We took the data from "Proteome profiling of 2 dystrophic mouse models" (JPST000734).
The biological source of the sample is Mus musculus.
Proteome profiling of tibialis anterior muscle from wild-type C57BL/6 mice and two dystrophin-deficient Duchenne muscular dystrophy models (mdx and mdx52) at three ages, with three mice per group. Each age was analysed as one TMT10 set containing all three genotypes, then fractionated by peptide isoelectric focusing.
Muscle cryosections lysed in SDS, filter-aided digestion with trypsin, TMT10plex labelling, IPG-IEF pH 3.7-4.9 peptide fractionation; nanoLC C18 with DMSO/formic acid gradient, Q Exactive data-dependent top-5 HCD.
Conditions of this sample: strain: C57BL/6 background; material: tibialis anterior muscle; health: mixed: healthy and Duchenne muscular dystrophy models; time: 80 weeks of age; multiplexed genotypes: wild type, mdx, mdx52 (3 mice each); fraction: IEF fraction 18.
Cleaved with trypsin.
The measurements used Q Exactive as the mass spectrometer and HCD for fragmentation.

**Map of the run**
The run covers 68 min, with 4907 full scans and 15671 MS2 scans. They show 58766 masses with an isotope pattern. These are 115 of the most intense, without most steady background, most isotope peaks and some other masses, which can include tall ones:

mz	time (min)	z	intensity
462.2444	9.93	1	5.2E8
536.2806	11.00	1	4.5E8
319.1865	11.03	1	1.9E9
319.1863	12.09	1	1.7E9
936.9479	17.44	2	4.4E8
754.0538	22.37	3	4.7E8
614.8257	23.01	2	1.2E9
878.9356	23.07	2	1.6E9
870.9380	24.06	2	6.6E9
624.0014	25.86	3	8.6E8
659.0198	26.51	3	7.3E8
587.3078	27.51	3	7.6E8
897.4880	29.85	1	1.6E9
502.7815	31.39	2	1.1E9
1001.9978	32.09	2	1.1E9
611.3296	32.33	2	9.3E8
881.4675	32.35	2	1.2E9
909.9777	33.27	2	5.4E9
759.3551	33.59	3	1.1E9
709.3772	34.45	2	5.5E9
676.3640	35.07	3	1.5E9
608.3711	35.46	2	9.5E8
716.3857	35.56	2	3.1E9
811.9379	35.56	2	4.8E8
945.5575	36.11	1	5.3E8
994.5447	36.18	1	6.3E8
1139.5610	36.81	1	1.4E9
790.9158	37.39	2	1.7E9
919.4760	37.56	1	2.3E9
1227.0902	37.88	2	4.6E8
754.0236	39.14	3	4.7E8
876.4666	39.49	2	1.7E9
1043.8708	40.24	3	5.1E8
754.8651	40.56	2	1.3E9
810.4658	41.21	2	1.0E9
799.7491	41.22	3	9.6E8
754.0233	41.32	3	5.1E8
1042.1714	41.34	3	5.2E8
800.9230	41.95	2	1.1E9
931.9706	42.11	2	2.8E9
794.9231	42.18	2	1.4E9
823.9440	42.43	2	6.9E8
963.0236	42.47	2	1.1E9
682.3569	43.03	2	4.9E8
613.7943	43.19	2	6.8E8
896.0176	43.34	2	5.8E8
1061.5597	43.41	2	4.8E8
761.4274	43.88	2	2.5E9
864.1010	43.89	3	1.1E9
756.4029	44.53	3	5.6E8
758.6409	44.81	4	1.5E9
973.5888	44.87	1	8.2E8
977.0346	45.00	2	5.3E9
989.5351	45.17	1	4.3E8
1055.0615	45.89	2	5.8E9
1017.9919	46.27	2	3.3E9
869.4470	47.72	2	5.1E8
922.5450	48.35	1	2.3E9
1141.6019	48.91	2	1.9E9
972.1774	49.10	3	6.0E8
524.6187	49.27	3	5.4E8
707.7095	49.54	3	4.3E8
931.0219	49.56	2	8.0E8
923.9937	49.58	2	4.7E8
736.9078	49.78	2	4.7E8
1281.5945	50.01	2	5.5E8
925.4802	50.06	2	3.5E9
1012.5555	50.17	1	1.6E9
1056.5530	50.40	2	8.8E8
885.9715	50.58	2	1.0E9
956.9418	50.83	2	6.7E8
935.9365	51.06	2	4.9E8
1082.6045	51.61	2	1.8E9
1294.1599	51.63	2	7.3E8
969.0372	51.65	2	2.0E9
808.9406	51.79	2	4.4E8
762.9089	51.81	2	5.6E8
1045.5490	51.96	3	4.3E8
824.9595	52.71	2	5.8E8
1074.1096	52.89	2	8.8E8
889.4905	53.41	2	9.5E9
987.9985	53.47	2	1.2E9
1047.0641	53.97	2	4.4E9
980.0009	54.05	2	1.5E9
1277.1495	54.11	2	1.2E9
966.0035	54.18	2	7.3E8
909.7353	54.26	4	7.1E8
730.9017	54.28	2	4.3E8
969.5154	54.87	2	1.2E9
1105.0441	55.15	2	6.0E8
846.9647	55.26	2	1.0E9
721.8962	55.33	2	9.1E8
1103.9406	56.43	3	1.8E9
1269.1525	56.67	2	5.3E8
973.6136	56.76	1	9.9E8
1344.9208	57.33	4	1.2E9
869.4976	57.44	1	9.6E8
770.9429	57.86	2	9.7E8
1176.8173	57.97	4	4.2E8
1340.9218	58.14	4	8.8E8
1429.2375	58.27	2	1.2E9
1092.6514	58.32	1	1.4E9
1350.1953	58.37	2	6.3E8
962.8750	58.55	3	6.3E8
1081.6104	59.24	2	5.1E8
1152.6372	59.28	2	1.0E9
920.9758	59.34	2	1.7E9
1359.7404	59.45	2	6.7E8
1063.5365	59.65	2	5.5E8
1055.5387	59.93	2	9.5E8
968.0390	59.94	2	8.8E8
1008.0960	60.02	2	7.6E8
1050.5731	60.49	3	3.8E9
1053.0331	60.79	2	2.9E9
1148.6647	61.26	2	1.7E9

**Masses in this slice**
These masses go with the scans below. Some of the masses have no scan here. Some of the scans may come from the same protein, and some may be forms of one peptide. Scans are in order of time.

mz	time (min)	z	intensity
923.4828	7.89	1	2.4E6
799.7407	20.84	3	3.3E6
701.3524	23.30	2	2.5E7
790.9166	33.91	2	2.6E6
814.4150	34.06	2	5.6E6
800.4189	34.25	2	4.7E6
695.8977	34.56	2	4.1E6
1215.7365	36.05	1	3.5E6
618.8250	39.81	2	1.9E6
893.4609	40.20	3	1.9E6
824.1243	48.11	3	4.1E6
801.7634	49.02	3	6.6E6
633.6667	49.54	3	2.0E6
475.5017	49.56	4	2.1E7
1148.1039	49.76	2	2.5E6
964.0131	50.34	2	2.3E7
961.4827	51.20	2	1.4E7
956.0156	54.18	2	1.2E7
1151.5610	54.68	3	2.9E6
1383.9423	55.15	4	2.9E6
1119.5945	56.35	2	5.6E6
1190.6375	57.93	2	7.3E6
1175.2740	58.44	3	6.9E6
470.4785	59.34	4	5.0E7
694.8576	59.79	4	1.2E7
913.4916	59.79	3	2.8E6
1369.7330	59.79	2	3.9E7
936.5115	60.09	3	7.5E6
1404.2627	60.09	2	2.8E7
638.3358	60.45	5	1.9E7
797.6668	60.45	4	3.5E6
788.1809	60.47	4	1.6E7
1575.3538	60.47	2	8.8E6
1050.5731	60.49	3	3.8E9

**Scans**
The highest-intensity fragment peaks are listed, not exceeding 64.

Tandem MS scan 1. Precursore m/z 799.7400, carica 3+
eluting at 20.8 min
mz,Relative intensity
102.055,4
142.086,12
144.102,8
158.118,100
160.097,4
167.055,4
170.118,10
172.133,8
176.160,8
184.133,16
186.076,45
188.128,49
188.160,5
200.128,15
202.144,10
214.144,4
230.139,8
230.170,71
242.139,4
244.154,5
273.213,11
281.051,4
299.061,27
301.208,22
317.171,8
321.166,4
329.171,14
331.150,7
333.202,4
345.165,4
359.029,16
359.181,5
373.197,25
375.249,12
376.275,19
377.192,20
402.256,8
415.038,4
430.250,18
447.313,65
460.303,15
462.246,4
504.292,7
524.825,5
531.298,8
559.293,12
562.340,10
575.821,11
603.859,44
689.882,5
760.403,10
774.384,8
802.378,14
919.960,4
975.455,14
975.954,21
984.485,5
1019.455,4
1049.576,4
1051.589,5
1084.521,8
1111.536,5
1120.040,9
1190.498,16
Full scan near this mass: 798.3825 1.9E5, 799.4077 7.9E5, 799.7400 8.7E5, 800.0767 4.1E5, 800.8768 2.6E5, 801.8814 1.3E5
Assignments: 102.055: imm(E) | 230.170: tag ion | 273.213: a1 | 301.208: b1 | 376.275: y1 | 402.256: a2 | 430.250: b2 | 447.313: y2 | 460.303: y4^2+ | 524.825: y5^2+ | 531.298: a3 | 559.293: b3 | 562.340: y3 | 603.859: y7^2+ | 689.882: y9^2+ | 774.384: a6 | 802.378: b6 | 975.455: b15^2+ | 975.954: b15^2+ M+1 | 1190.498: b10
Interpretation: [TMT6plex]-AEEGGESEGDASEK[TMT6plex]DAK[TMT6plex] as its M+1 isotope (confidence 99%)
From: 17S U2 SnRNP complex component HTATSF1 (Htatsf1, Q8BGC0)

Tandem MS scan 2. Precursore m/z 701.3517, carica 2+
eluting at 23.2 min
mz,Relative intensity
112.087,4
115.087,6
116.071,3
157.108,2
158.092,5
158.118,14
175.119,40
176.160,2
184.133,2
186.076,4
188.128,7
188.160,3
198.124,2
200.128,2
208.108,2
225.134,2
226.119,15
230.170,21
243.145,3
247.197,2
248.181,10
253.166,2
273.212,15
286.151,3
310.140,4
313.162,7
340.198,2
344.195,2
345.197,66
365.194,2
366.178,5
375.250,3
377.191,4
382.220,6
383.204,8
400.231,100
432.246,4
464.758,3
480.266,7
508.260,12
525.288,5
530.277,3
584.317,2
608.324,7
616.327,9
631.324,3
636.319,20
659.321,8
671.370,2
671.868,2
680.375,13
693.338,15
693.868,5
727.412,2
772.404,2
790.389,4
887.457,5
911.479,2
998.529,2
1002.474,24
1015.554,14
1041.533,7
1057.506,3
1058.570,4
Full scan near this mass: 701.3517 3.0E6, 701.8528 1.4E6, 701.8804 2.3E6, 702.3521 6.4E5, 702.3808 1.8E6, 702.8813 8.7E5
Assignments: 112.087: imm(R-NH3) | 157.108: y1-H2O | 158.092: y1-NH3 | 175.119: y1 | 198.124: int. PQ-CO | 226.119: int. PQ | 230.170: tag ion | 286.151: y2-NH3 | 310.140: int. PPD | 345.197: b1 | 382.220: y3-H2O | 383.204: y3-NH3 | 400.231: y3 | 480.266: a2 | 508.260: b2 | 608.324: a3 | 636.319: b3 | 693.338: b4 | 790.389: b5 | 1002.474: b7 | 1057.506: y9
Interpretation: [TMT6plex]-DYQGPPDPQR (confidence 99%)
From: Myomesin-3 (Myom3, A2ABU4)

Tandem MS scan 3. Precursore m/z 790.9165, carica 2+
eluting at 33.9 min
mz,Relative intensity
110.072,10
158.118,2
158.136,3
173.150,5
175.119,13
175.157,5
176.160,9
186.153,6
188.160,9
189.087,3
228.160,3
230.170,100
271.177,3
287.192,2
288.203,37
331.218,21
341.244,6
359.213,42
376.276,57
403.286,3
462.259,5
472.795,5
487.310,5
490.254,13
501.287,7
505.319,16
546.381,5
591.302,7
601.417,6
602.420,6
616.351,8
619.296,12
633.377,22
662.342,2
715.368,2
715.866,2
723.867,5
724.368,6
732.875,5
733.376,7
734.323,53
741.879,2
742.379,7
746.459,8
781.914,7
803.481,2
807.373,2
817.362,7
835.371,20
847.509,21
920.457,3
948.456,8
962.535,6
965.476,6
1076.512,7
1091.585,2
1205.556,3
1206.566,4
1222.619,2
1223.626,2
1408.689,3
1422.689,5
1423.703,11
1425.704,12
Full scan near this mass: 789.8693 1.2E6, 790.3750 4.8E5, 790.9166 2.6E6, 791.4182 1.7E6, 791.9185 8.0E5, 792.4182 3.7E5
Assignments: 230.170: tag ion | 331.218: a1 | 359.213: b1 | 376.276: y1 | 462.259: a2 | 487.310: y2-H2O | 490.254: b2 | 505.319: y2 | 591.302: a3 | 616.351: y3-NH3 | 619.296: b3 | 633.377: y3 | 734.323: b4 | 746.459: y4 | 781.914: precursor-H2O^2+ | 807.373: a5 | 817.362: b5-H2O | 835.371: b5 | 847.509: y5 | 920.457: a6 | 948.456: b6 | 962.535: y6 | 1076.512: b7 | 1091.585: y7 | 1205.556: b8 | 1222.619: y8 | 1223.626: y8 M+1
Interpretation: [TMT6plex]-EMEDTIQEK[TMT6plex] (confidence 99%)
From: Dystonin (Dst, Q91ZU6)

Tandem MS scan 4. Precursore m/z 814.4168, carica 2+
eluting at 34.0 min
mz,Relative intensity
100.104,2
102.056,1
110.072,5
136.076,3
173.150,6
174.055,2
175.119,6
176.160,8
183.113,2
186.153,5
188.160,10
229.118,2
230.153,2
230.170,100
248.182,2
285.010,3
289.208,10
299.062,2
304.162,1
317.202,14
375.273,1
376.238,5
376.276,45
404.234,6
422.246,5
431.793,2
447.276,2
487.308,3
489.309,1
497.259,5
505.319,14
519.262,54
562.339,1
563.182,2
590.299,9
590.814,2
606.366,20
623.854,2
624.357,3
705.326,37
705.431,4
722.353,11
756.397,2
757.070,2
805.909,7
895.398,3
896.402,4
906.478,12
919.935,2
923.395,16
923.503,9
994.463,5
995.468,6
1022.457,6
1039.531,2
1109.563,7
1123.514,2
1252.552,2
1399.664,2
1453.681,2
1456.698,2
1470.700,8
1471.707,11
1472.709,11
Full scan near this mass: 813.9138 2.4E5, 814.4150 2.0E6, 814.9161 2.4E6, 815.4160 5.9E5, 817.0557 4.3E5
Assignments: 102.056: imm(E) | 230.170: tag ion | 289.208: a1 | 317.202: b1 | 376.238: a2 | 376.276: y1 | 404.234: b2 | 487.308: y2-H2O | 505.319: y2 | 519.262: b3 | 590.299: b4 | 606.366: y3 | 705.326: b5 | 705.431: y4 | 895.398: a6 | 906.478: y5-NH3 | 923.395: b6 | 923.503: y5 | 994.463: a7 | 995.468: a7 M+1 | 1022.457: b7 | 1109.563: y7 | 1123.514: b8 | 1252.552: b9
Interpretation: [TMT6plex]-SSDADW[Dioxidation]VTEK[TMT6plex] (confidence 90%)
From: Complement factor B (Cfb, P04186)

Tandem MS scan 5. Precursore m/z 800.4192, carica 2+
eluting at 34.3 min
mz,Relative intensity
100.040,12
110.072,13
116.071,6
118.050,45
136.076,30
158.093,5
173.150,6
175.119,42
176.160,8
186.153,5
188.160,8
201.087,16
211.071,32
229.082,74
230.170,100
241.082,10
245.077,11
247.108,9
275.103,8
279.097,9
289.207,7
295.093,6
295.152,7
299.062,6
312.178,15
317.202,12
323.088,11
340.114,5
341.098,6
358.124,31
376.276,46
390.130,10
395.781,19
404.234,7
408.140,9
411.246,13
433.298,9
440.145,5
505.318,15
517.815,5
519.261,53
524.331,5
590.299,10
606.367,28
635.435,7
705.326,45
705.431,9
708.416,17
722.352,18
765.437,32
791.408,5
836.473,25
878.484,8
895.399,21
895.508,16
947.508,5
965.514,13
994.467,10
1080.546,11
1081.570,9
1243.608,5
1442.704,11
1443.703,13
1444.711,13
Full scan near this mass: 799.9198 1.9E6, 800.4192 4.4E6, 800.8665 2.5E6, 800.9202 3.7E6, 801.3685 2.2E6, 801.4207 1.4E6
Against scan 4, this peptide measures about 28.00 Da lighter. Recurring here: that scan's b2, b3, b4, b5, y1, y2, y3 and y4. Moved by the same mass: that scan's b6 to 895.399, b7 to 994.467, y5 to 895.508, y7 to 1081.570.
Assignments: 230.170: tag ion | 289.207: a1 | 317.202: b1 | 376.276: y1 | 404.234: b2 | 505.318: y2 | 519.261: b3 | 590.299: b4 | 606.367: y3 | 705.326: b5 | 705.431: y4 | 791.408: precursor-H2O^2+ | 878.484: y5-NH3 | 895.399: b6 | 895.508: y5 | 994.467: b7 | 1081.570: y7
Interpretation: [TMT6plex]-SSDADW[Trp->Kynurenin]VTEK[TMT6plex] (confidence 90%)
From: Complement factor B (Cfb, P04186)

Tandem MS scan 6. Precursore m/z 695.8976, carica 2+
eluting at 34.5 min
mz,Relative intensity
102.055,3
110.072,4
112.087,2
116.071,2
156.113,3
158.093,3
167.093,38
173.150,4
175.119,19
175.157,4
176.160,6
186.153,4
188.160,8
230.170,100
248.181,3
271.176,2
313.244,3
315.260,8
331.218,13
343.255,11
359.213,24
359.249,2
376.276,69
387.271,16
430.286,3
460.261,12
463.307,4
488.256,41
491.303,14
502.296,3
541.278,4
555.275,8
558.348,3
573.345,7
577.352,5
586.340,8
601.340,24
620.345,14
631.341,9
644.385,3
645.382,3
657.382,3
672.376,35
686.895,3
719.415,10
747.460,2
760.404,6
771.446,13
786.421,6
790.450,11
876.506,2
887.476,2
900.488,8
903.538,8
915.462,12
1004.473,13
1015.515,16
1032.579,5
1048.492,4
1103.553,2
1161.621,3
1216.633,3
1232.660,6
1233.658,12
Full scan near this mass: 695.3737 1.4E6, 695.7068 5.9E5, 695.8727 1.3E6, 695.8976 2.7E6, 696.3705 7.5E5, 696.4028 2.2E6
Assignments: 102.055: imm(E) | 230.170: tag ion | 331.218: a1 | 359.213: b1 | 359.249: y1-NH3 | 376.276: y1 | 460.261: a2 | 488.256: b2 | 491.303: y2 | 573.345: a3 | 601.340: b3 | 620.345: y3 | 644.385: a4 | 672.376: b4 | 686.895: precursor-H2O^2+ | 719.415: y4 | 771.446: b5 | 790.450: y5 | 900.488: b6 | 903.538: y6 | 1015.515: b7 | 1032.579: y7
Interpretation: [TMT6plex]-EELAVEDK[TMT6plex] (confidence 99%)
From: ATP-binding cassette sub-family F member 1 (Abcf1, Q6P542)

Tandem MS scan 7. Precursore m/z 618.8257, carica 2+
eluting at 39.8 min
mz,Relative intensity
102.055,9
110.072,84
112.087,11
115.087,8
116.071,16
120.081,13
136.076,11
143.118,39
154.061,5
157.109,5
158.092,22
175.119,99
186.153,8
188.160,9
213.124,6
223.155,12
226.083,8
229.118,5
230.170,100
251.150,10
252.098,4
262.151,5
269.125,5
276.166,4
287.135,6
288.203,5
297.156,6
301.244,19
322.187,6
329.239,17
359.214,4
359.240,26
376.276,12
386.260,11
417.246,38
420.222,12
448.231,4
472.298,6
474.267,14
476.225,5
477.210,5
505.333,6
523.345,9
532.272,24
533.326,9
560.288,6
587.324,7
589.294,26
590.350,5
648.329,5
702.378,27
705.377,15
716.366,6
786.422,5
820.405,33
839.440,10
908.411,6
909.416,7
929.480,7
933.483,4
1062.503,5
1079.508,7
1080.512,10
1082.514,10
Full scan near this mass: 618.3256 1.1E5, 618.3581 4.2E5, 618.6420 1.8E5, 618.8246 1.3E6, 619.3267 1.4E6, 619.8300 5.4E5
Assignments: 102.055: imm(E) | 112.087: imm(R-NH3) | 120.081: imm(F) | 157.109: y1-H2O | 158.092: y1-NH3 | 175.119: y1 | 230.170: tag ion | 287.135: y2-NH3 | 301.244: a1 | 329.239: b1 | 386.260: b2 | 417.246: y3 | 505.333: a3 | 532.272: y4 | 533.326: b3 | 590.350: b4 | 705.377: b5 | 820.405: b6 | 908.411: y8 | 933.483: b7
Interpretation: [TMT6plex]-VGFGN[Deamidated]DLER (confidence 99%)
From: Myomesin-3 (Myom3, A2ABU4)

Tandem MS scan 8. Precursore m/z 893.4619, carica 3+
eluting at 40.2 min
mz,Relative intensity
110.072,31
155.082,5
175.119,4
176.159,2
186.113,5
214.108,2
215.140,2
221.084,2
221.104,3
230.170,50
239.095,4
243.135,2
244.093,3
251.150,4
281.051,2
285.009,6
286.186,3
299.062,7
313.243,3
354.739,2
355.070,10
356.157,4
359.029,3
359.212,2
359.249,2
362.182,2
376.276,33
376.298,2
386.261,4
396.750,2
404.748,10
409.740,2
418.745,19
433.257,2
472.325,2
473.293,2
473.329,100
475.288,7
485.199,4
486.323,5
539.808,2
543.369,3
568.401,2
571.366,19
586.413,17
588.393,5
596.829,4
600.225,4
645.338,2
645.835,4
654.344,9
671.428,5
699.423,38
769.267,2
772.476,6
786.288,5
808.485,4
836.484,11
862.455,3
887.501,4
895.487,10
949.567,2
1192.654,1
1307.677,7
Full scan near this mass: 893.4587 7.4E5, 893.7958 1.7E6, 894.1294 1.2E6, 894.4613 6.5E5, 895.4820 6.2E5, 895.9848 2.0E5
Assignments: 110.072: imm(H) | 155.082: int. PG | 215.140: int. LE-CO | 230.170: tag ion | 243.135: int. LE | 244.093: int. EN | 251.150: int. HL | 286.186: b2^2+ | 356.157: int. PGSN | 359.249: y1-NH3 | 376.276: y1 | 409.740: b4-H2O^2+ | 418.745: b4^2+ | 473.329: y2 | 475.288: b5^2+ | 485.199: int. PGSNE | 539.808: b6^2+ | 543.369: a2 | 568.401: y3-H2O | 571.366: b2 | 586.413: y3 | 596.829: b7^2+ | 600.225: int. PGSNED | 645.338: b8-H2O^2+ | 645.835: b8-NH3^2+ | 654.344: b8^2+ | 671.428: a3 | 699.423: b3 | 772.476: y5 | 808.485: a4 | 836.484: b4 | 887.501: y6 | 949.567: b5 | 1192.654: b7 | 1307.677: b8
Interpretation: [TMT6plex]-IK[Succinyl]QHLENDPGSNEDADIPK[TMT6plex] (confidence 90%)
From: Thioredoxin-like protein 1 (Txnl1, Q8CDN6)

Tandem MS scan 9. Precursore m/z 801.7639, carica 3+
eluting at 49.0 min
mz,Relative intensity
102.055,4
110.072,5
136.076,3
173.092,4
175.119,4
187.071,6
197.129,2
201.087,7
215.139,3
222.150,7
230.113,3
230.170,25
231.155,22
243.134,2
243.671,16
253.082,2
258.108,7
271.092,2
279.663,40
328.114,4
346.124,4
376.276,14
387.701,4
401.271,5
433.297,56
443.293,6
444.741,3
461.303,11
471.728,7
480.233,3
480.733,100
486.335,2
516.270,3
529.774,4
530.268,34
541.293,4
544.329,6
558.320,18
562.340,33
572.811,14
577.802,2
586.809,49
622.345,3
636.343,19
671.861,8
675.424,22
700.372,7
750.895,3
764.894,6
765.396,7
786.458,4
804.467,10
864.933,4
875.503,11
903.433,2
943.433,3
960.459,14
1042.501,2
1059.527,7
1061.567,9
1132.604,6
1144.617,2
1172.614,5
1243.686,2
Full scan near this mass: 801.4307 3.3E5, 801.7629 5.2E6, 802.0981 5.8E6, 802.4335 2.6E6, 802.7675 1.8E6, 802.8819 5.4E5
Assignments: 102.055: imm(E) | 173.092: int. EA-CO | 187.071: int. AD | 201.087: int. EA | 215.139: int. EL-CO | 222.150: b2^2+ | 230.170: tag ion | 243.134: int. EL | 258.108: int. AGE | 279.663: b3^2+ | 376.276: y1 | 387.701: b5^2+ | 433.297: y2 | 443.293: b2 | 471.728: b7-H2O^2+ | 480.733: b7^2+ | 530.268: b8^2+ | 541.293: b3-NH3 | 544.329: y3-H2O | 558.320: b3 | 562.340: y3 | 577.802: b9-H2O^2+ | 586.809: b9^2+ | 636.343: b10^2+ | 671.861: b11^2+ | 675.424: y4 | 700.372: b12^2+ | 764.894: b13^2+ | 765.396: b13^2+ M+1 | 786.458: y5-H2O | 804.467: y5 | 864.933: b15^2+ | 875.503: y6 | 943.433: b7-NH3 | 960.459: b7 | 1042.501: b8-NH3 | 1059.527: b8 | 1061.567: y8 | 1132.604: y9 | 1144.617: a9 | 1172.614: b9
Interpretation: [TMT6plex]-GRDSEADVLVAGEAELEGK[TMT6plex] (confidence 99%)
From: Periaxin (Prx, O55103)

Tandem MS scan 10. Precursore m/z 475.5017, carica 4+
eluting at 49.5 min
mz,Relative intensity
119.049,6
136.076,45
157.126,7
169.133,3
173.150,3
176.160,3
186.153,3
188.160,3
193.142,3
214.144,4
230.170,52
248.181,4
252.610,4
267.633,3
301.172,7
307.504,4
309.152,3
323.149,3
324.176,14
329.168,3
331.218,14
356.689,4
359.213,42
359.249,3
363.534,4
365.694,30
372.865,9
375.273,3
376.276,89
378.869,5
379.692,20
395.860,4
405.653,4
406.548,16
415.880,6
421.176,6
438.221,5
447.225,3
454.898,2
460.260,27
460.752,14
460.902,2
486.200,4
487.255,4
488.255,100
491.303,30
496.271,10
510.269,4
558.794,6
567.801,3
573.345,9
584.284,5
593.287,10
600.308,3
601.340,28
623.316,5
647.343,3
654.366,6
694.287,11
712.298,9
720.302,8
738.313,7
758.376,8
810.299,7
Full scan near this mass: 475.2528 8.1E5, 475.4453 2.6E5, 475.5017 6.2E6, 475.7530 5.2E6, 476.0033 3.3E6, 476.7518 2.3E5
Assignments: 136.076: imm(Y) | 230.170: tag ion | 331.218: a1 | 359.213: b1 | 359.249: y1-NH3 | 376.276: y1 | 460.260: a2 | 488.255: b2 | 491.303: y2 | 573.345: a3 | 584.284: y8-H2O^2+ | 593.287: y8^2+ | 601.340: b3 | 654.366: y3
Interpretation: [TMT6plex]-EEIIPVAPEYDK[TMT6plex] plus a calcium ion in place of two protons (+37.947 Da), site not determined (confidence 90%)
From: Medium-chain specific acyl-CoA dehydrogenase, mitochondrial (Acadm, P45952)

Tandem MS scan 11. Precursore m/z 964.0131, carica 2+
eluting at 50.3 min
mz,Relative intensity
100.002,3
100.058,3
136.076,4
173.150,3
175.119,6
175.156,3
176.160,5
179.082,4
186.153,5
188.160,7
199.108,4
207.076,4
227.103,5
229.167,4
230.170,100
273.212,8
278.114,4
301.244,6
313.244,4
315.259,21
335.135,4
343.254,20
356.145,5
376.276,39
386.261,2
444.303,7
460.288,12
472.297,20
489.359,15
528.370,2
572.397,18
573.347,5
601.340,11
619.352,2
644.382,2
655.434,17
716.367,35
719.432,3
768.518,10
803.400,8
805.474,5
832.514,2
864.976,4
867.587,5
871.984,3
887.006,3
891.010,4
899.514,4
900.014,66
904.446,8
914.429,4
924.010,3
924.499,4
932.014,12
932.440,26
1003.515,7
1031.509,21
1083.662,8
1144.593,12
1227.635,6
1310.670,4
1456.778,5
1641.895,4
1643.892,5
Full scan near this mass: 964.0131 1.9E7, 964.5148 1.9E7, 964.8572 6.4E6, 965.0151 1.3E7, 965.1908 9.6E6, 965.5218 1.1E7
Assignments: 230.170: tag ion | 315.259: a1 | 343.254: b1 | 376.276: y1 | 444.303: a2 | 472.297: b2 | 489.359: y2 | 572.397: y3-CH4SO | 573.347: a3 | 601.340: b3 | 716.367: b4 | 719.432: y4-CH4SO | 803.400: b5 | 832.514: y5-CH4SO | 904.446: a6 | 914.429: b6-H2O | 932.014: precursor-CH4SO^2+ | 932.440: b6 | 1003.515: a7 | 1031.509: b7 | 1144.593: b8 | 1227.635: b9-CH4SO
Interpretation: [TMT6plex]-IEEDSEVLM[Oxidation]M[Oxidation]IK[TMT6plex] (confidence 99%)
From: Protein CutA (Cuta, Q9CQ89)

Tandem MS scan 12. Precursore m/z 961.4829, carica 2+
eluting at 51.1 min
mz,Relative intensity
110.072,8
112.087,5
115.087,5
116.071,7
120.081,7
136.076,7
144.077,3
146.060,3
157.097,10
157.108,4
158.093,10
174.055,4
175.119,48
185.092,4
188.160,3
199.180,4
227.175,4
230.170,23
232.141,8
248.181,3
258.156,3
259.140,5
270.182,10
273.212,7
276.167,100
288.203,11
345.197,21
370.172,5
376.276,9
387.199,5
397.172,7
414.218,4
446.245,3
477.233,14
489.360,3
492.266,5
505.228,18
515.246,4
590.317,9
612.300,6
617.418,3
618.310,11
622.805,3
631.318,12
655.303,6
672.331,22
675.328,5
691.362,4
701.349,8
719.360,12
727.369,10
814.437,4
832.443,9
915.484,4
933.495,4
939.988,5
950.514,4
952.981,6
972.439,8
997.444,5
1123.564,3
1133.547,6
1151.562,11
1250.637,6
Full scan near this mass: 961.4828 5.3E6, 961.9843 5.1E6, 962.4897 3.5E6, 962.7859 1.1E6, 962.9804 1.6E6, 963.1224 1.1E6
Assignments: 112.087: imm(R-NH3) | 157.097: int. PS-CO | 157.108: y1-H2O | 158.093: y1-NH3 | 175.119: y1 | 185.092: int. PS | 230.170: tag ion | 258.156: y2-H2O | 259.140: y2-NH3 | 276.167: y2 | 345.197: b1 | 397.172: int. PPSD | 477.233: a2 | 505.228: b2 | 590.317: a3 | 618.310: b3 | 655.303: y6-NH3 | 672.331: y6 | 691.362: a4 | 701.349: b4-H2O | 719.360: b4 | 814.437: b5-H2O | 832.443: b5 | 915.484: b6-H2O | 933.495: b6 | 972.439: y8-NH3 | 1123.564: a7 | 1133.547: b7-H2O | 1151.562: b7 | 1250.637: b8
Interpretation: [TMT6plex]-DC[Carbamidomethyl]LTLTW[Dioxidation]VPPSDTR (confidence 90%)
From: Myomesin-3 (Myom3, A2ABU4)

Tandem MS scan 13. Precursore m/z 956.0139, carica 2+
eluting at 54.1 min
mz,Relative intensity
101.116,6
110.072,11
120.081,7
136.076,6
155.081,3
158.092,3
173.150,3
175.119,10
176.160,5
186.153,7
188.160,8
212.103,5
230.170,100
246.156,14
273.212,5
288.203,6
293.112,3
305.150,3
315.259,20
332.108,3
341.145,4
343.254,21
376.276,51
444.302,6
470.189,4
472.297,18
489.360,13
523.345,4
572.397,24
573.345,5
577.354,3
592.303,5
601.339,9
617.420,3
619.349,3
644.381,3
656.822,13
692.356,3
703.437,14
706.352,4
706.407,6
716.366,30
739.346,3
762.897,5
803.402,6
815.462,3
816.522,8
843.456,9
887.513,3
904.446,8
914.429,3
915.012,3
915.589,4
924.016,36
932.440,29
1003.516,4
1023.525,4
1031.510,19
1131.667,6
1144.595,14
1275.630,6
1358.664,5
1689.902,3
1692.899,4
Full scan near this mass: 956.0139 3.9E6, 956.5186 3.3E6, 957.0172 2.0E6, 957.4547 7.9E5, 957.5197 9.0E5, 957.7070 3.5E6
Against scan 11, the neutral mass is about 16.00 Da lighter. Shared peaks include that scan's b3, b4, b5, b6, b7, b8, y1 and y2.
Assignments: 230.170: tag ion | 315.259: a1 | 332.108: int. EDS | 343.254: b1 | 376.276: y1 | 444.302: a2 | 472.297: b2 | 489.360: y2 | 572.397: y3-CH4SO | 573.345: a3 | 601.339: b3 | 703.437: y4-CH4SO | 716.366: b4 | 803.402: b5 | 816.522: y5-CH4SO | 904.446: a6 | 914.429: b6-H2O | 915.589: y6-CH4SO | 924.016: precursor-CH4SO^2+ | 932.440: b6 | 1003.516: a7 | 1031.510: b7 | 1131.667: y8-CH4SO | 1144.595: b8 | 1275.630: b9 | 1358.664: b10-CH4SO
Interpretation: [TMT6plex]-IEEDSEVLMM[Oxidation]IK[TMT6plex] (confidence 90%); [TMT6plex]-IEEDSEVLM[Oxidation]MIK[TMT6plex] (confidence 5%)
The doubt is over which residue is modified.
From: Protein CutA (Cuta, Q9CQ89)

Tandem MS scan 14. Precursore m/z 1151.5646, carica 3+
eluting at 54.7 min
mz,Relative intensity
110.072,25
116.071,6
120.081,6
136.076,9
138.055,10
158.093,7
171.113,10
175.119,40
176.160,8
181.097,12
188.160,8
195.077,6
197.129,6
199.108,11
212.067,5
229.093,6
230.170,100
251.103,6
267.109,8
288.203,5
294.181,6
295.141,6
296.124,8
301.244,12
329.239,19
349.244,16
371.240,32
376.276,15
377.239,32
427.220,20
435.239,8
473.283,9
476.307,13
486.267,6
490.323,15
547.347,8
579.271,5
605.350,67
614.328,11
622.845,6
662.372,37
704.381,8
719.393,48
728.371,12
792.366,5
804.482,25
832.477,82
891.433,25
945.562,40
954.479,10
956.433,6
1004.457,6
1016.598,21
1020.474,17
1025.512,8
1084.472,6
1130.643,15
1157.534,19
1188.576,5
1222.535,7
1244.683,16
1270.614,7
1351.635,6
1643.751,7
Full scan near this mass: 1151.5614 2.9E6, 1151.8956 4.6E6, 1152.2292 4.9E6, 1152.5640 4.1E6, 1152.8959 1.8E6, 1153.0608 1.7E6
Assignments: 110.072: imm(H) | 120.081: imm(F) | 136.076: imm(Y) | 158.093: y1-NH3 | 171.113: int. GL | 175.119: y1 | 181.097: int. PT-H2O | 199.108: int. PT | 229.093: int. NN | 230.170: tag ion | 267.109: int. HE | 288.203: y2 | 349.244: a1 | 371.240: y3-CH4SO | 377.239: b1 | 427.220: int. PTLD | 435.239: y3 | 486.267: y4-CH4SO | 490.323: b2 | 605.350: b3 | 614.328: y5-CH4SO | 662.372: b4 | 719.393: b5 | 728.371: y6-CH4SO | 792.366: y6 | 804.482: a6 | 832.477: b6 | 891.433: y7-CH4SO | 945.562: b7 | 1016.598: b8 | 1020.474: y8-CH4SO | 1084.472: y8 | 1130.643: b9 | 1157.534: y9-CH4SO | 1244.683: b10 | 1270.614: y10-CH4SO
Interpretation: [TMT6plex]-FLDGGLLANNPTLDAM[Oxidation]TEIHEYNQDM[Oxidation]IR (confidence 99%)
From: 85/88 kDa calcium-independent phospholipase A2 (Pla2g6, P97819)

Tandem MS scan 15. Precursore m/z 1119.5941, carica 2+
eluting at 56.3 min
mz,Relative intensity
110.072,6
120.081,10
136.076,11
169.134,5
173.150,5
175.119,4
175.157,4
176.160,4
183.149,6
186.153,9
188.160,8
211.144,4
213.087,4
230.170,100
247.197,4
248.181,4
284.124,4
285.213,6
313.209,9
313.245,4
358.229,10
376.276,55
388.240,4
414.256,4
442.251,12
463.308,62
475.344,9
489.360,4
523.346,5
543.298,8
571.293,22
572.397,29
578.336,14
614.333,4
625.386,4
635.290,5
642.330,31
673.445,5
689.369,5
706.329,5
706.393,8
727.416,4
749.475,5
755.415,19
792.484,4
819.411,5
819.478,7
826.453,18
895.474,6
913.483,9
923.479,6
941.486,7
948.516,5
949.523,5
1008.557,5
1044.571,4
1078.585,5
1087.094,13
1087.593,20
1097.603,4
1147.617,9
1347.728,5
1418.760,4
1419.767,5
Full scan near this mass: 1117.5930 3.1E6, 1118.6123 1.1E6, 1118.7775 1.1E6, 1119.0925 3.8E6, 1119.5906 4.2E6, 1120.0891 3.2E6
Assignments: 230.170: tag ion | 376.276: y1 | 442.251: b2-CH4SO | 463.308: y2 | 571.293: b3-CH4SO | 578.336: y3 | 635.290: b3 | 642.330: b4-CH4SO | 689.369: y4-NH3 | 706.329: b4 | 706.393: y4 | 755.415: b5-CH4SO | 819.411: b5 | 819.478: y5 | 826.453: b6-CH4SO | 913.483: b7-CH4SO | 948.516: y6 | 949.523: y6 M+1 | 1087.094: precursor-CH4SO^2+ | 1087.593: precursor-CH4SO^2+ M+1 | 1097.603: b9-CH4SO | 1147.617: y8 | 1347.728: y10 | 1418.760: y11 | 1419.767: y11 M+1
Interpretation: [TMT6plex]-M[Oxidation]EEALASLAQELQDSK[TMT6plex] as its M+1 isotope (confidence 99%)
From: FYVE and coiled-coil domain-containing protein 1 (Fyco1, Q8VDC1)

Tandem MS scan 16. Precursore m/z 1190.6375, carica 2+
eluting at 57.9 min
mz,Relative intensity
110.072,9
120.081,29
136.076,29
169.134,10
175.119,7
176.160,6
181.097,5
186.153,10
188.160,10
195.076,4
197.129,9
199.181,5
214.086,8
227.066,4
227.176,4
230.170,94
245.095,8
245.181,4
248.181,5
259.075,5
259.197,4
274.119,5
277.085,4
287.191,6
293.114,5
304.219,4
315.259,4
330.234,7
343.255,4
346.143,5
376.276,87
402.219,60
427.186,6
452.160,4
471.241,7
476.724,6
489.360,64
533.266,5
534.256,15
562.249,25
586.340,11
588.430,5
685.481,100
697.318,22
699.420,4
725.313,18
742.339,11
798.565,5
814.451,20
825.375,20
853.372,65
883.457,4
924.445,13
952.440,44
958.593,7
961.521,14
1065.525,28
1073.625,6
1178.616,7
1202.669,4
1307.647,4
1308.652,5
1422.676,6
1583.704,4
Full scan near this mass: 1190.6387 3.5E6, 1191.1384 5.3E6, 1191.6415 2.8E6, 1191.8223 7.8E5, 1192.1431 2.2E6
Assignments: 136.076: imm(Y) | 169.134: int. PV-CO | 197.129: int. PV | 199.181: int. LI-CO | 227.176: int. LI | 230.170: tag ion | 259.197: a1 | 287.191: b1 | 376.276: y1 | 402.219: b2 | 452.160: int. C[Carbamidomethyl]YQ | 489.360: y2 | 534.256: a3 | 562.249: b3 | 588.430: y3 | 685.481: y4 | 697.318: a4 | 725.313: b4 | 798.565: y5 | 825.375: a5 | 853.372: b5 | 924.445: a6 | 952.440: b6 | 958.593: y6 | 1065.525: b7 | 1073.625: y7 | 1178.616: b8 | 1202.669: y8 | 1307.647: b9 | 1308.652: b9 M+1 | 1422.676: b10
Interpretation: [TMT6plex]-GDC[Carbamidomethyl]YQVLIEDC[Carbamidomethyl]IPVLK[TMT6plex] (confidence 99%)
From: Spermine synthase (Sms, P97355)

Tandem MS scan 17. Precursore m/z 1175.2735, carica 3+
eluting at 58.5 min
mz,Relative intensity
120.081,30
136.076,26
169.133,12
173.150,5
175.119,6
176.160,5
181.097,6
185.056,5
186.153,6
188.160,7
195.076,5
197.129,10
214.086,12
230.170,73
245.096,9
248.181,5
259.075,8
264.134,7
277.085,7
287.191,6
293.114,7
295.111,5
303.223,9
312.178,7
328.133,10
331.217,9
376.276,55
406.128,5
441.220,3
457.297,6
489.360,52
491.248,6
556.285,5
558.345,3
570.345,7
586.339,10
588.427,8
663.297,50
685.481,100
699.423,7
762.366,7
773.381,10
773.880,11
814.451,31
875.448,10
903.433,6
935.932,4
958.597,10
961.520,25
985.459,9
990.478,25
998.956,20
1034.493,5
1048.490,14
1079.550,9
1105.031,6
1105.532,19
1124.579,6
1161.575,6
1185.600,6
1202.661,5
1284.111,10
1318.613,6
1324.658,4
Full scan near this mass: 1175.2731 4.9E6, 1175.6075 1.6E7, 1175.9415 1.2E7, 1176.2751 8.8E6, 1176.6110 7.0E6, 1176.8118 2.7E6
Relative to scan 16, this peptide measures about 1143.54 Da heavier. The peaks in common include scan 16's y1, y2, y3, y4, y6 and y8.
Assignments: 136.076: imm(Y) | 169.133: int. PV-CO | 197.129: int. PV | 230.170: tag ion | 303.223: a1 | 331.217: b1 | 376.276: y1 | 489.360: y2 | 491.248: b2 | 588.427: y3 | 663.297: b4 | 685.481: y4 | 762.366: b5 | 773.381: b12^2+ | 773.880: b12^2+ M+1 | 875.448: b6 | 958.597: y6 | 990.478: b7 | 998.956: b15^2+ | 1048.490: b16^2+ | 1105.031: b17^2+ | 1161.575: b18^2+ | 1202.661: y8
Interpretation: [TMT6plex]-TC[Carbamidomethyl]GDVLDNLRGDC[Carbamidomethyl]YQVLIEDC[Carbamidomethyl]IPVLK[TMT6plex] (confidence 99%)
From: Spermine synthase (Sms, P97355)

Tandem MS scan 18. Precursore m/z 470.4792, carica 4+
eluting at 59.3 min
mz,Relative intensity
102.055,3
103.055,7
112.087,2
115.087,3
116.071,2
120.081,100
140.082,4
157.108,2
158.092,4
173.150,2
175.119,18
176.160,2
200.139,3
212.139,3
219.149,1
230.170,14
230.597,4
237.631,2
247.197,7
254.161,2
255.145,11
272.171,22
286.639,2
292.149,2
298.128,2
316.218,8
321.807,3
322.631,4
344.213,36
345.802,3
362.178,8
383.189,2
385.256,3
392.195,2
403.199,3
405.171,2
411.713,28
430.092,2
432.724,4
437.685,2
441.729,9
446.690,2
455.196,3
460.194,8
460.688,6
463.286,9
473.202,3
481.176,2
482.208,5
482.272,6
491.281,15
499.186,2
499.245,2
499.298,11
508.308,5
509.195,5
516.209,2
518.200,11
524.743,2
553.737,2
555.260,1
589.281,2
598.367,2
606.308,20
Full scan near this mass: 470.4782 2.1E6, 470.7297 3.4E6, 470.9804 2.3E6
Assignments: -
Interpretation: unidentified

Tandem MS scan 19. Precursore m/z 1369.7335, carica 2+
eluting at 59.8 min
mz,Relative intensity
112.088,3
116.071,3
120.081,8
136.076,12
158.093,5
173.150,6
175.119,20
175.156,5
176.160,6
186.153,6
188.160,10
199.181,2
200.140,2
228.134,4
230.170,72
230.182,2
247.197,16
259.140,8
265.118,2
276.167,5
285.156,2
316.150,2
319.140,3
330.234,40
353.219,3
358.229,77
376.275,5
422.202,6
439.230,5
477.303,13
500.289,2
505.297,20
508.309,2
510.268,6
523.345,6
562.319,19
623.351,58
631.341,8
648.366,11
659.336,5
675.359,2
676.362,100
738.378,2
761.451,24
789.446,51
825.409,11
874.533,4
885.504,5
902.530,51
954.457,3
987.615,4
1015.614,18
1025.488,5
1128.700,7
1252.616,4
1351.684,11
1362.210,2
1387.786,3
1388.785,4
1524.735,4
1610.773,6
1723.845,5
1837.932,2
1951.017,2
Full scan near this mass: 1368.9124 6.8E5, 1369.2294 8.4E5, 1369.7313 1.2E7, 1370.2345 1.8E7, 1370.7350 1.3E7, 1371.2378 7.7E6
Assignments: 112.088: imm(R-NH3) | 120.081: imm(F) | 136.076: imm(Y) | 158.093: y1-NH3 | 175.119: y1 | 200.140: int. NI-CO | 228.134: int. NI | 230.170: tag ion | 259.140: y2-NH3 | 265.118: int. YT | 276.167: y2 | 285.156: int. GNI | 316.150: int. SDL | 319.140: int. FGN | 330.234: a1 | 358.229: b1 | 422.202: y3-NH3 | 439.230: y3 | 477.303: a2 | 505.297: b2 | 510.268: y4 | 562.319: b3 | 623.351: y5 | 648.366: a4 | 659.336: b4-NH3 | 676.362: b4 | 738.378: y6 | 761.451: a5 | 789.446: b5 | 825.409: y7 | 874.533: a6 | 885.504: b6-NH3 | 902.530: b6 | 954.457: y8 | 987.615: a7 | 1015.614: b7 | 1025.488: y9 | 1128.700: b8 | 1252.616: y11 | 1351.684: y12 | 1387.786: b11 | 1388.785: b11 M+1 | 1610.773: y15 | 1723.845: y16
Interpretation: [TMT6plex]-QFGNILILSGDVNLAESDLAYTR (confidence 99%)
From: Spermine synthase (Sms, P97355)

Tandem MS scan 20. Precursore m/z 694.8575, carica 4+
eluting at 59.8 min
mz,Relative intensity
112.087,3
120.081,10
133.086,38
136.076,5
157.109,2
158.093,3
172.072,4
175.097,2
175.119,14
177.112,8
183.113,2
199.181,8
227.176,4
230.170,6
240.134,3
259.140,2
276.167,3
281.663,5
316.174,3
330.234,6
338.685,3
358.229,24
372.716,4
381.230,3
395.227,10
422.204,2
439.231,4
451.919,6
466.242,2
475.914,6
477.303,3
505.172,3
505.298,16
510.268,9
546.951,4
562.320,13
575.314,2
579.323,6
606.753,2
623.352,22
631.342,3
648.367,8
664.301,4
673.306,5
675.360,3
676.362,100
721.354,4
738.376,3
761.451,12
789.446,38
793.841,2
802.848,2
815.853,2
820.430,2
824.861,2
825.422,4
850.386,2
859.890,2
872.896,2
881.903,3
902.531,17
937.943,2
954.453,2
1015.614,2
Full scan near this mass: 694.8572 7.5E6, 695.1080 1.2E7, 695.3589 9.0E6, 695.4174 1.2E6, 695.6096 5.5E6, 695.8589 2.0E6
Relative to scan 19, this peptide measures about 37.95 Da heavier. Recurring here: scan 19's b7, y1, y2, y3, y4, y5, y6 and y8.
Assignments: 112.087: imm(R-NH3) | 120.081: imm(F) | 136.076: imm(Y) | 157.109: y1-H2O | 158.093: y1-NH3 | 172.072: int. GN | 175.119: y1 | 199.181: int. IL-CO | 227.176: int. IL | 230.170: tag ion | 259.140: y2-NH3 | 276.167: y2 | 330.234: a1 | 358.229: b1 | 422.204: y3-NH3 | 439.231: y3 | 477.303: a2 | 505.298: b2 | 510.268: y4 | 562.320: b3 | 623.352: y5 | 648.367: a4 | 676.362: b4 | 721.354: y6-NH3 | 738.376: y6 | 761.451: a5 | 789.446: b5 | 815.853: y15-H2O^2+ | 824.861: y15^2+ | 872.896: y16-NH3^2+ | 902.531: b6 | 937.943: y17^2+ | 954.453: y8 | 1015.614: b7
Interpretation: [TMT6plex]-QFGNILILSGDVNLAESDLAYTR with a calcium ion in place of two protons (+37.947 Da); the site is not settled (confidence 90%)
From: Spermine synthase (Sms, P97355)

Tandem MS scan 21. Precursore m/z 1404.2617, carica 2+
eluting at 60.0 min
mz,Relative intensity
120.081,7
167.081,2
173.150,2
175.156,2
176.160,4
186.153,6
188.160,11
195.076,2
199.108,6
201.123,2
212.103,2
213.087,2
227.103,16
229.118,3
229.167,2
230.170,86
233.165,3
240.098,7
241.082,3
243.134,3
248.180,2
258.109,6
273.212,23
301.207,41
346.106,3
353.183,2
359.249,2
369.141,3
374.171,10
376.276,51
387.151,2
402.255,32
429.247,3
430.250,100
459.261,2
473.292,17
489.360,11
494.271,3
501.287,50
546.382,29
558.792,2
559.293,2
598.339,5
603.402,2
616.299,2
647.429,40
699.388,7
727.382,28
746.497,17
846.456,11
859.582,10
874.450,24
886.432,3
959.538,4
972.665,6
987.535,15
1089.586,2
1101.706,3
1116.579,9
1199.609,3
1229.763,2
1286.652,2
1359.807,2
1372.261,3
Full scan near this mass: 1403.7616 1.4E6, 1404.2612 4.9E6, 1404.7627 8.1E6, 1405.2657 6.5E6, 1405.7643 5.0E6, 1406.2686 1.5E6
Assignments: 120.081: imm(F) | 199.108: int. PE-CO | 201.123: int. VT | 227.103: int. PE | 229.118: int. VE | 230.170: tag ion | 240.098: int. EQ-H2O | 243.134: int. IE | 258.109: int. EQ | 273.212: a1 | 301.207: b1 | 359.249: y1-NH3 | 369.141: int. EQE-H2O | 374.171: int. PEF | 376.276: y1 | 387.151: int. EQE | 402.255: a2 | 430.250: b2 | 473.292: a3 | 489.360: y2 | 501.287: b3 | 546.382: y3 | 598.339: b4 | 616.299: int. PEFIE | 647.429: y4 | 699.388: a5 | 727.382: b5 | 746.497: y5 | 846.456: a6 | 859.582: y6 | 874.450: b6 | 959.538: a7 | 972.665: y7 | 987.535: b7 | 1101.706: y8 | 1116.579: b8 | 1199.609: b9-CH4SO | 1229.763: y9 | 1286.652: b10-CH4SO | 1372.261: precursor-CH4SO^2+
Interpretation: [TMT6plex]-AEAPEFIEM[Oxidation]SVEQEILVTGIK[TMT6plex] (confidence 99%)
From: ATP synthase F(1) complex catalytic subunit beta, mitochondrial (Atp5f1b, P56480)

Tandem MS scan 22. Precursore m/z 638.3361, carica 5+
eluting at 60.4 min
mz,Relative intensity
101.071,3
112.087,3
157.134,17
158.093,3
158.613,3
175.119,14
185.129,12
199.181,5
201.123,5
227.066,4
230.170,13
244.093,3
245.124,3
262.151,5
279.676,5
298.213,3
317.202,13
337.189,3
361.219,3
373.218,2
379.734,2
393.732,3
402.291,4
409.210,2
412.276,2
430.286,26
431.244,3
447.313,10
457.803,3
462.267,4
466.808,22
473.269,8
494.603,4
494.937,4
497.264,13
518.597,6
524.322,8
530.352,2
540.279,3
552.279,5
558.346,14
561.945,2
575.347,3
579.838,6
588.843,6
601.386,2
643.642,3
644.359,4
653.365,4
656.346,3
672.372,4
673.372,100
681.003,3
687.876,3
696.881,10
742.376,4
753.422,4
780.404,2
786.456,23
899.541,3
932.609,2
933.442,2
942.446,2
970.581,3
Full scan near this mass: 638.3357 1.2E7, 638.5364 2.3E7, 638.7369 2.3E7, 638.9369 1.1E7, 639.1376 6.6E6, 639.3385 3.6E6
Assignments: 101.071: imm(Q) | 112.087: imm(R-NH3) | 157.134: int. IA-CO | 158.093: y1-NH3 | 175.119: y1 | 185.129: int. IA | 201.123: int. LS | 230.170: tag ion | 244.093: int. QD | 245.124: y2-NH3 | 262.151: y2 | 298.213: int. IIA | 317.202: b1 | 361.219: y3 | 402.291: a2 | 412.276: b2-H2O | 430.286: b2 | 457.803: y6-H2O^2+ | 462.267: y4 | 466.808: y6^2+ | 524.322: y7^2+ | 530.352: a3 | 558.346: b3 | 575.347: y5 | 579.838: y8-H2O^2+ | 588.843: y8^2+ | 644.359: y9-H2O^2+ | 653.365: y9^2+ | 656.346: b4-NH3 | 673.372: b4 | 687.876: y10-H2O^2+ | 696.881: y10^2+ | 753.422: y11^2+ | 786.456: b5 | 899.541: b6 | 932.609: y6 | 970.581: b7
Interpretation: [TMT6plex]-SLQDIIAILGM[Oxidation]DELSEEDK[TMT6plex]LTVSR + a calcium ion in place of two protons (+37.947 Da) (site open) (confidence 90%)
From: ATP synthase F(1) complex catalytic subunit beta, mitochondrial (Atp5f1b, P56480)

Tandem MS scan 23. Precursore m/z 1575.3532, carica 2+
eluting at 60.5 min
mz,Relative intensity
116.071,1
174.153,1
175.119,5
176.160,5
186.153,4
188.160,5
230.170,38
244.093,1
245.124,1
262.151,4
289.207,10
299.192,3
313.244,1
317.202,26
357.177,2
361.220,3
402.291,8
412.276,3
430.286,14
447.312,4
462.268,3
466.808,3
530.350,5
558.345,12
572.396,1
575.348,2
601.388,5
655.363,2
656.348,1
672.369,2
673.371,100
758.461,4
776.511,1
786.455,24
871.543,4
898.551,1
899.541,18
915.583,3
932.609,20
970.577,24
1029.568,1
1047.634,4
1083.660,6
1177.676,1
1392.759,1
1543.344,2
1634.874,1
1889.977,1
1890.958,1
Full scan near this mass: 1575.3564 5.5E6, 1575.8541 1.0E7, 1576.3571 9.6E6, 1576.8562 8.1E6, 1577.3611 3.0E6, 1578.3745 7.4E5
Against scan 22, this peptide measures about 37.95 Da lighter. Recurring here: that scan's b6, b7, y1, y2, y3, y4, y5 and y6.
Assignments: 175.119: y1 | 230.170: tag ion | 244.093: int. QD | 245.124: y2-NH3 | 262.151: y2 | 289.207: a1 | 317.202: b1 | 357.177: int. LQD | 361.220: y3 | 402.291: a2 | 412.276: b2-H2O | 430.286: b2 | 462.268: y4 | 530.350: a3 | 558.345: b3 | 572.396: int. K[TMT6plex]LT | 575.348: y5 | 655.363: b4-H2O | 656.348: b4-NH3 | 673.371: b4 | 758.461: a5 | 786.455: b5 | 871.543: a6 | 899.541: b6 | 915.583: y6-NH3 | 932.609: y6 | 970.577: b7 | 1047.634: y7 | 1083.660: b8 | 1392.759: y10 | 1634.874: y12 | 1889.977: y15-CH4SO
Interpretation: [TMT6plex]-SLQDIIAILGM[Oxidation]DELSEEDK[TMT6plex]LTVSR (confidence 99%)
From: ATP synthase F(1) complex catalytic subunit beta, mitochondrial (Atp5f1b, P56480)

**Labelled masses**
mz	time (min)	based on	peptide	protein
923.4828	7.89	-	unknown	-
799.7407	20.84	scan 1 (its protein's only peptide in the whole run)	[TMT6plex]-AEEGGESEGDASEK[TMT6plex]DAK[TMT6plex] as its M+1 isotope	Htatsf1 (rests on one peptide)
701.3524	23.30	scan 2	[TMT6plex]-DYQGPPDPQR	Myom3
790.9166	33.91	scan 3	[TMT6plex]-EMEDTIQEK[TMT6plex]	Dst
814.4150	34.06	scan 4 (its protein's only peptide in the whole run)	[TMT6plex]-SSDADW[Dioxidation]VTEK[TMT6plex]	Cfb (rests on one peptide)
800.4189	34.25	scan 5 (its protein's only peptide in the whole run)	[TMT6plex]-SSDADW[Trp->Kynurenin]VTEK[TMT6plex]	Cfb (rests on one peptide)
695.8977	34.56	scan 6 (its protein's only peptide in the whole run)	[TMT6plex]-EELAVEDK[TMT6plex]	Abcf1 (rests on one peptide)
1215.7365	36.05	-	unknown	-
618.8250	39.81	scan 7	[TMT6plex]-VGFGN[Deamidated]DLER	Myom3
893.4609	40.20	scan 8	[TMT6plex]-IK[Succinyl]QHLENDPGSNEDADIPK[TMT6plex]	Txnl1
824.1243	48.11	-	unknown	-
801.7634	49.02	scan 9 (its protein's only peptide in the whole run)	[TMT6plex]-GRDSEADVLVAGEAELEGK[TMT6plex]	Prx (rests on one peptide)
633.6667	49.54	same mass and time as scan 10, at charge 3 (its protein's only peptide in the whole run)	[TMT6plex]-EEIIPVAPEYDK[TMT6plex] with a calcium ion in place of two protons (+37.947 Da) (unlocalised)	Acadm (rests on one peptide)
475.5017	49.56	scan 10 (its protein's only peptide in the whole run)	[TMT6plex]-EEIIPVAPEYDK[TMT6plex] + a calcium ion in place of two protons (+37.947 Da) (site open)	Acadm (rests on one peptide)
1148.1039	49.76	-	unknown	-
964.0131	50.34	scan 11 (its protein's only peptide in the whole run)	[TMT6plex]-IEEDSEVLM[Oxidation]M[Oxidation]IK[TMT6plex]	Cuta (rests on one peptide)
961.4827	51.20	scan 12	[TMT6plex]-DC[Carbamidomethyl]LTLTW[Dioxidation]VPPSDTR	Myom3
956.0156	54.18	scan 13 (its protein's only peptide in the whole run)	[TMT6plex]-IEEDSEVLMM[Oxidation]IK[TMT6plex] (site uncertain)	Cuta (rests on one peptide)
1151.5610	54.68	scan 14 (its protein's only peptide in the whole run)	[TMT6plex]-FLDGGLLANNPTLDAM[Oxidation]TEIHEYNQDM[Oxidation]IR	Pla2g6 (rests on one peptide)
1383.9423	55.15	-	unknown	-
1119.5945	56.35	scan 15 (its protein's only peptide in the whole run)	[TMT6plex]-M[Oxidation]EEALASLAQELQDSK[TMT6plex] as its M+1 isotope	Fyco1 (rests on one peptide)
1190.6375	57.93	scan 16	[TMT6plex]-GDC[Carbamidomethyl]YQVLIEDC[Carbamidomethyl]IPVLK[TMT6plex]	Sms
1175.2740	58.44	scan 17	[TMT6plex]-TC[Carbamidomethyl]GDVLDNLRGDC[Carbamidomethyl]YQVLIEDC[Carbamidomethyl]IPVLK[TMT6plex]	Sms
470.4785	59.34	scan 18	unknown	-
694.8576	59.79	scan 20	[TMT6plex]-QFGNILILSGDVNLAESDLAYTR + a calcium ion in place of two protons (+37.947 Da) (site open)	Sms
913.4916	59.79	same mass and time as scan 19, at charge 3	[TMT6plex]-QFGNILILSGDVNLAESDLAYTR	Sms
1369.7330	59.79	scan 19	[TMT6plex]-QFGNILILSGDVNLAESDLAYTR	Sms
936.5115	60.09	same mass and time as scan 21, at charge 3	[TMT6plex]-AEAPEFIEM[Oxidation]SVEQEILVTGIK[TMT6plex]	Atp5f1b
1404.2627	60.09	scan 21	[TMT6plex]-AEAPEFIEM[Oxidation]SVEQEILVTGIK[TMT6plex]	Atp5f1b
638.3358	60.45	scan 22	[TMT6plex]-SLQDIIAILGM[Oxidation]DELSEEDK[TMT6plex]LTVSR, carrying a calcium ion in place of two protons (+37.947 Da) at an undetermined site	Atp5f1b
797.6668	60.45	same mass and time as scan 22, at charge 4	[TMT6plex]-SLQDIIAILGM[Oxidation]DELSEEDK[TMT6plex]LTVSR plus a calcium ion in place of two protons (+37.947 Da), site not determined	Atp5f1b
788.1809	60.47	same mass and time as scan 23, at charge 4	[TMT6plex]-SLQDIIAILGM[Oxidation]DELSEEDK[TMT6plex]LTVSR	Atp5f1b
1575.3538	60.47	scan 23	[TMT6plex]-SLQDIIAILGM[Oxidation]DELSEEDK[TMT6plex]LTVSR	Atp5f1b
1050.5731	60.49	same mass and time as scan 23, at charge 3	[TMT6plex]-SLQDIIAILGM[Oxidation]DELSEEDK[TMT6plex]LTVSR	Atp5f1b

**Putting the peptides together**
- Scans 2, 7 and 12: 3 peptides of Myomesin-3 (Myom3, A2ABU4). These scans cover residues 102-110, 388-401 and 937-946 of its 1439 residues.
- Scans 16, 17, 19 and 20: 3 peptides of Spermine synthase (Sms, P97355). These scans cover residues 157-179 and 236-261 of its 366 residues.
- Scans 21, 22 and 23: 2 peptides of ATP synthase F(1) complex catalytic subunit beta, mitochondrial (Atp5f1b, P56480). These scans cover residues 168-188 and 433-456 of its 529 residues.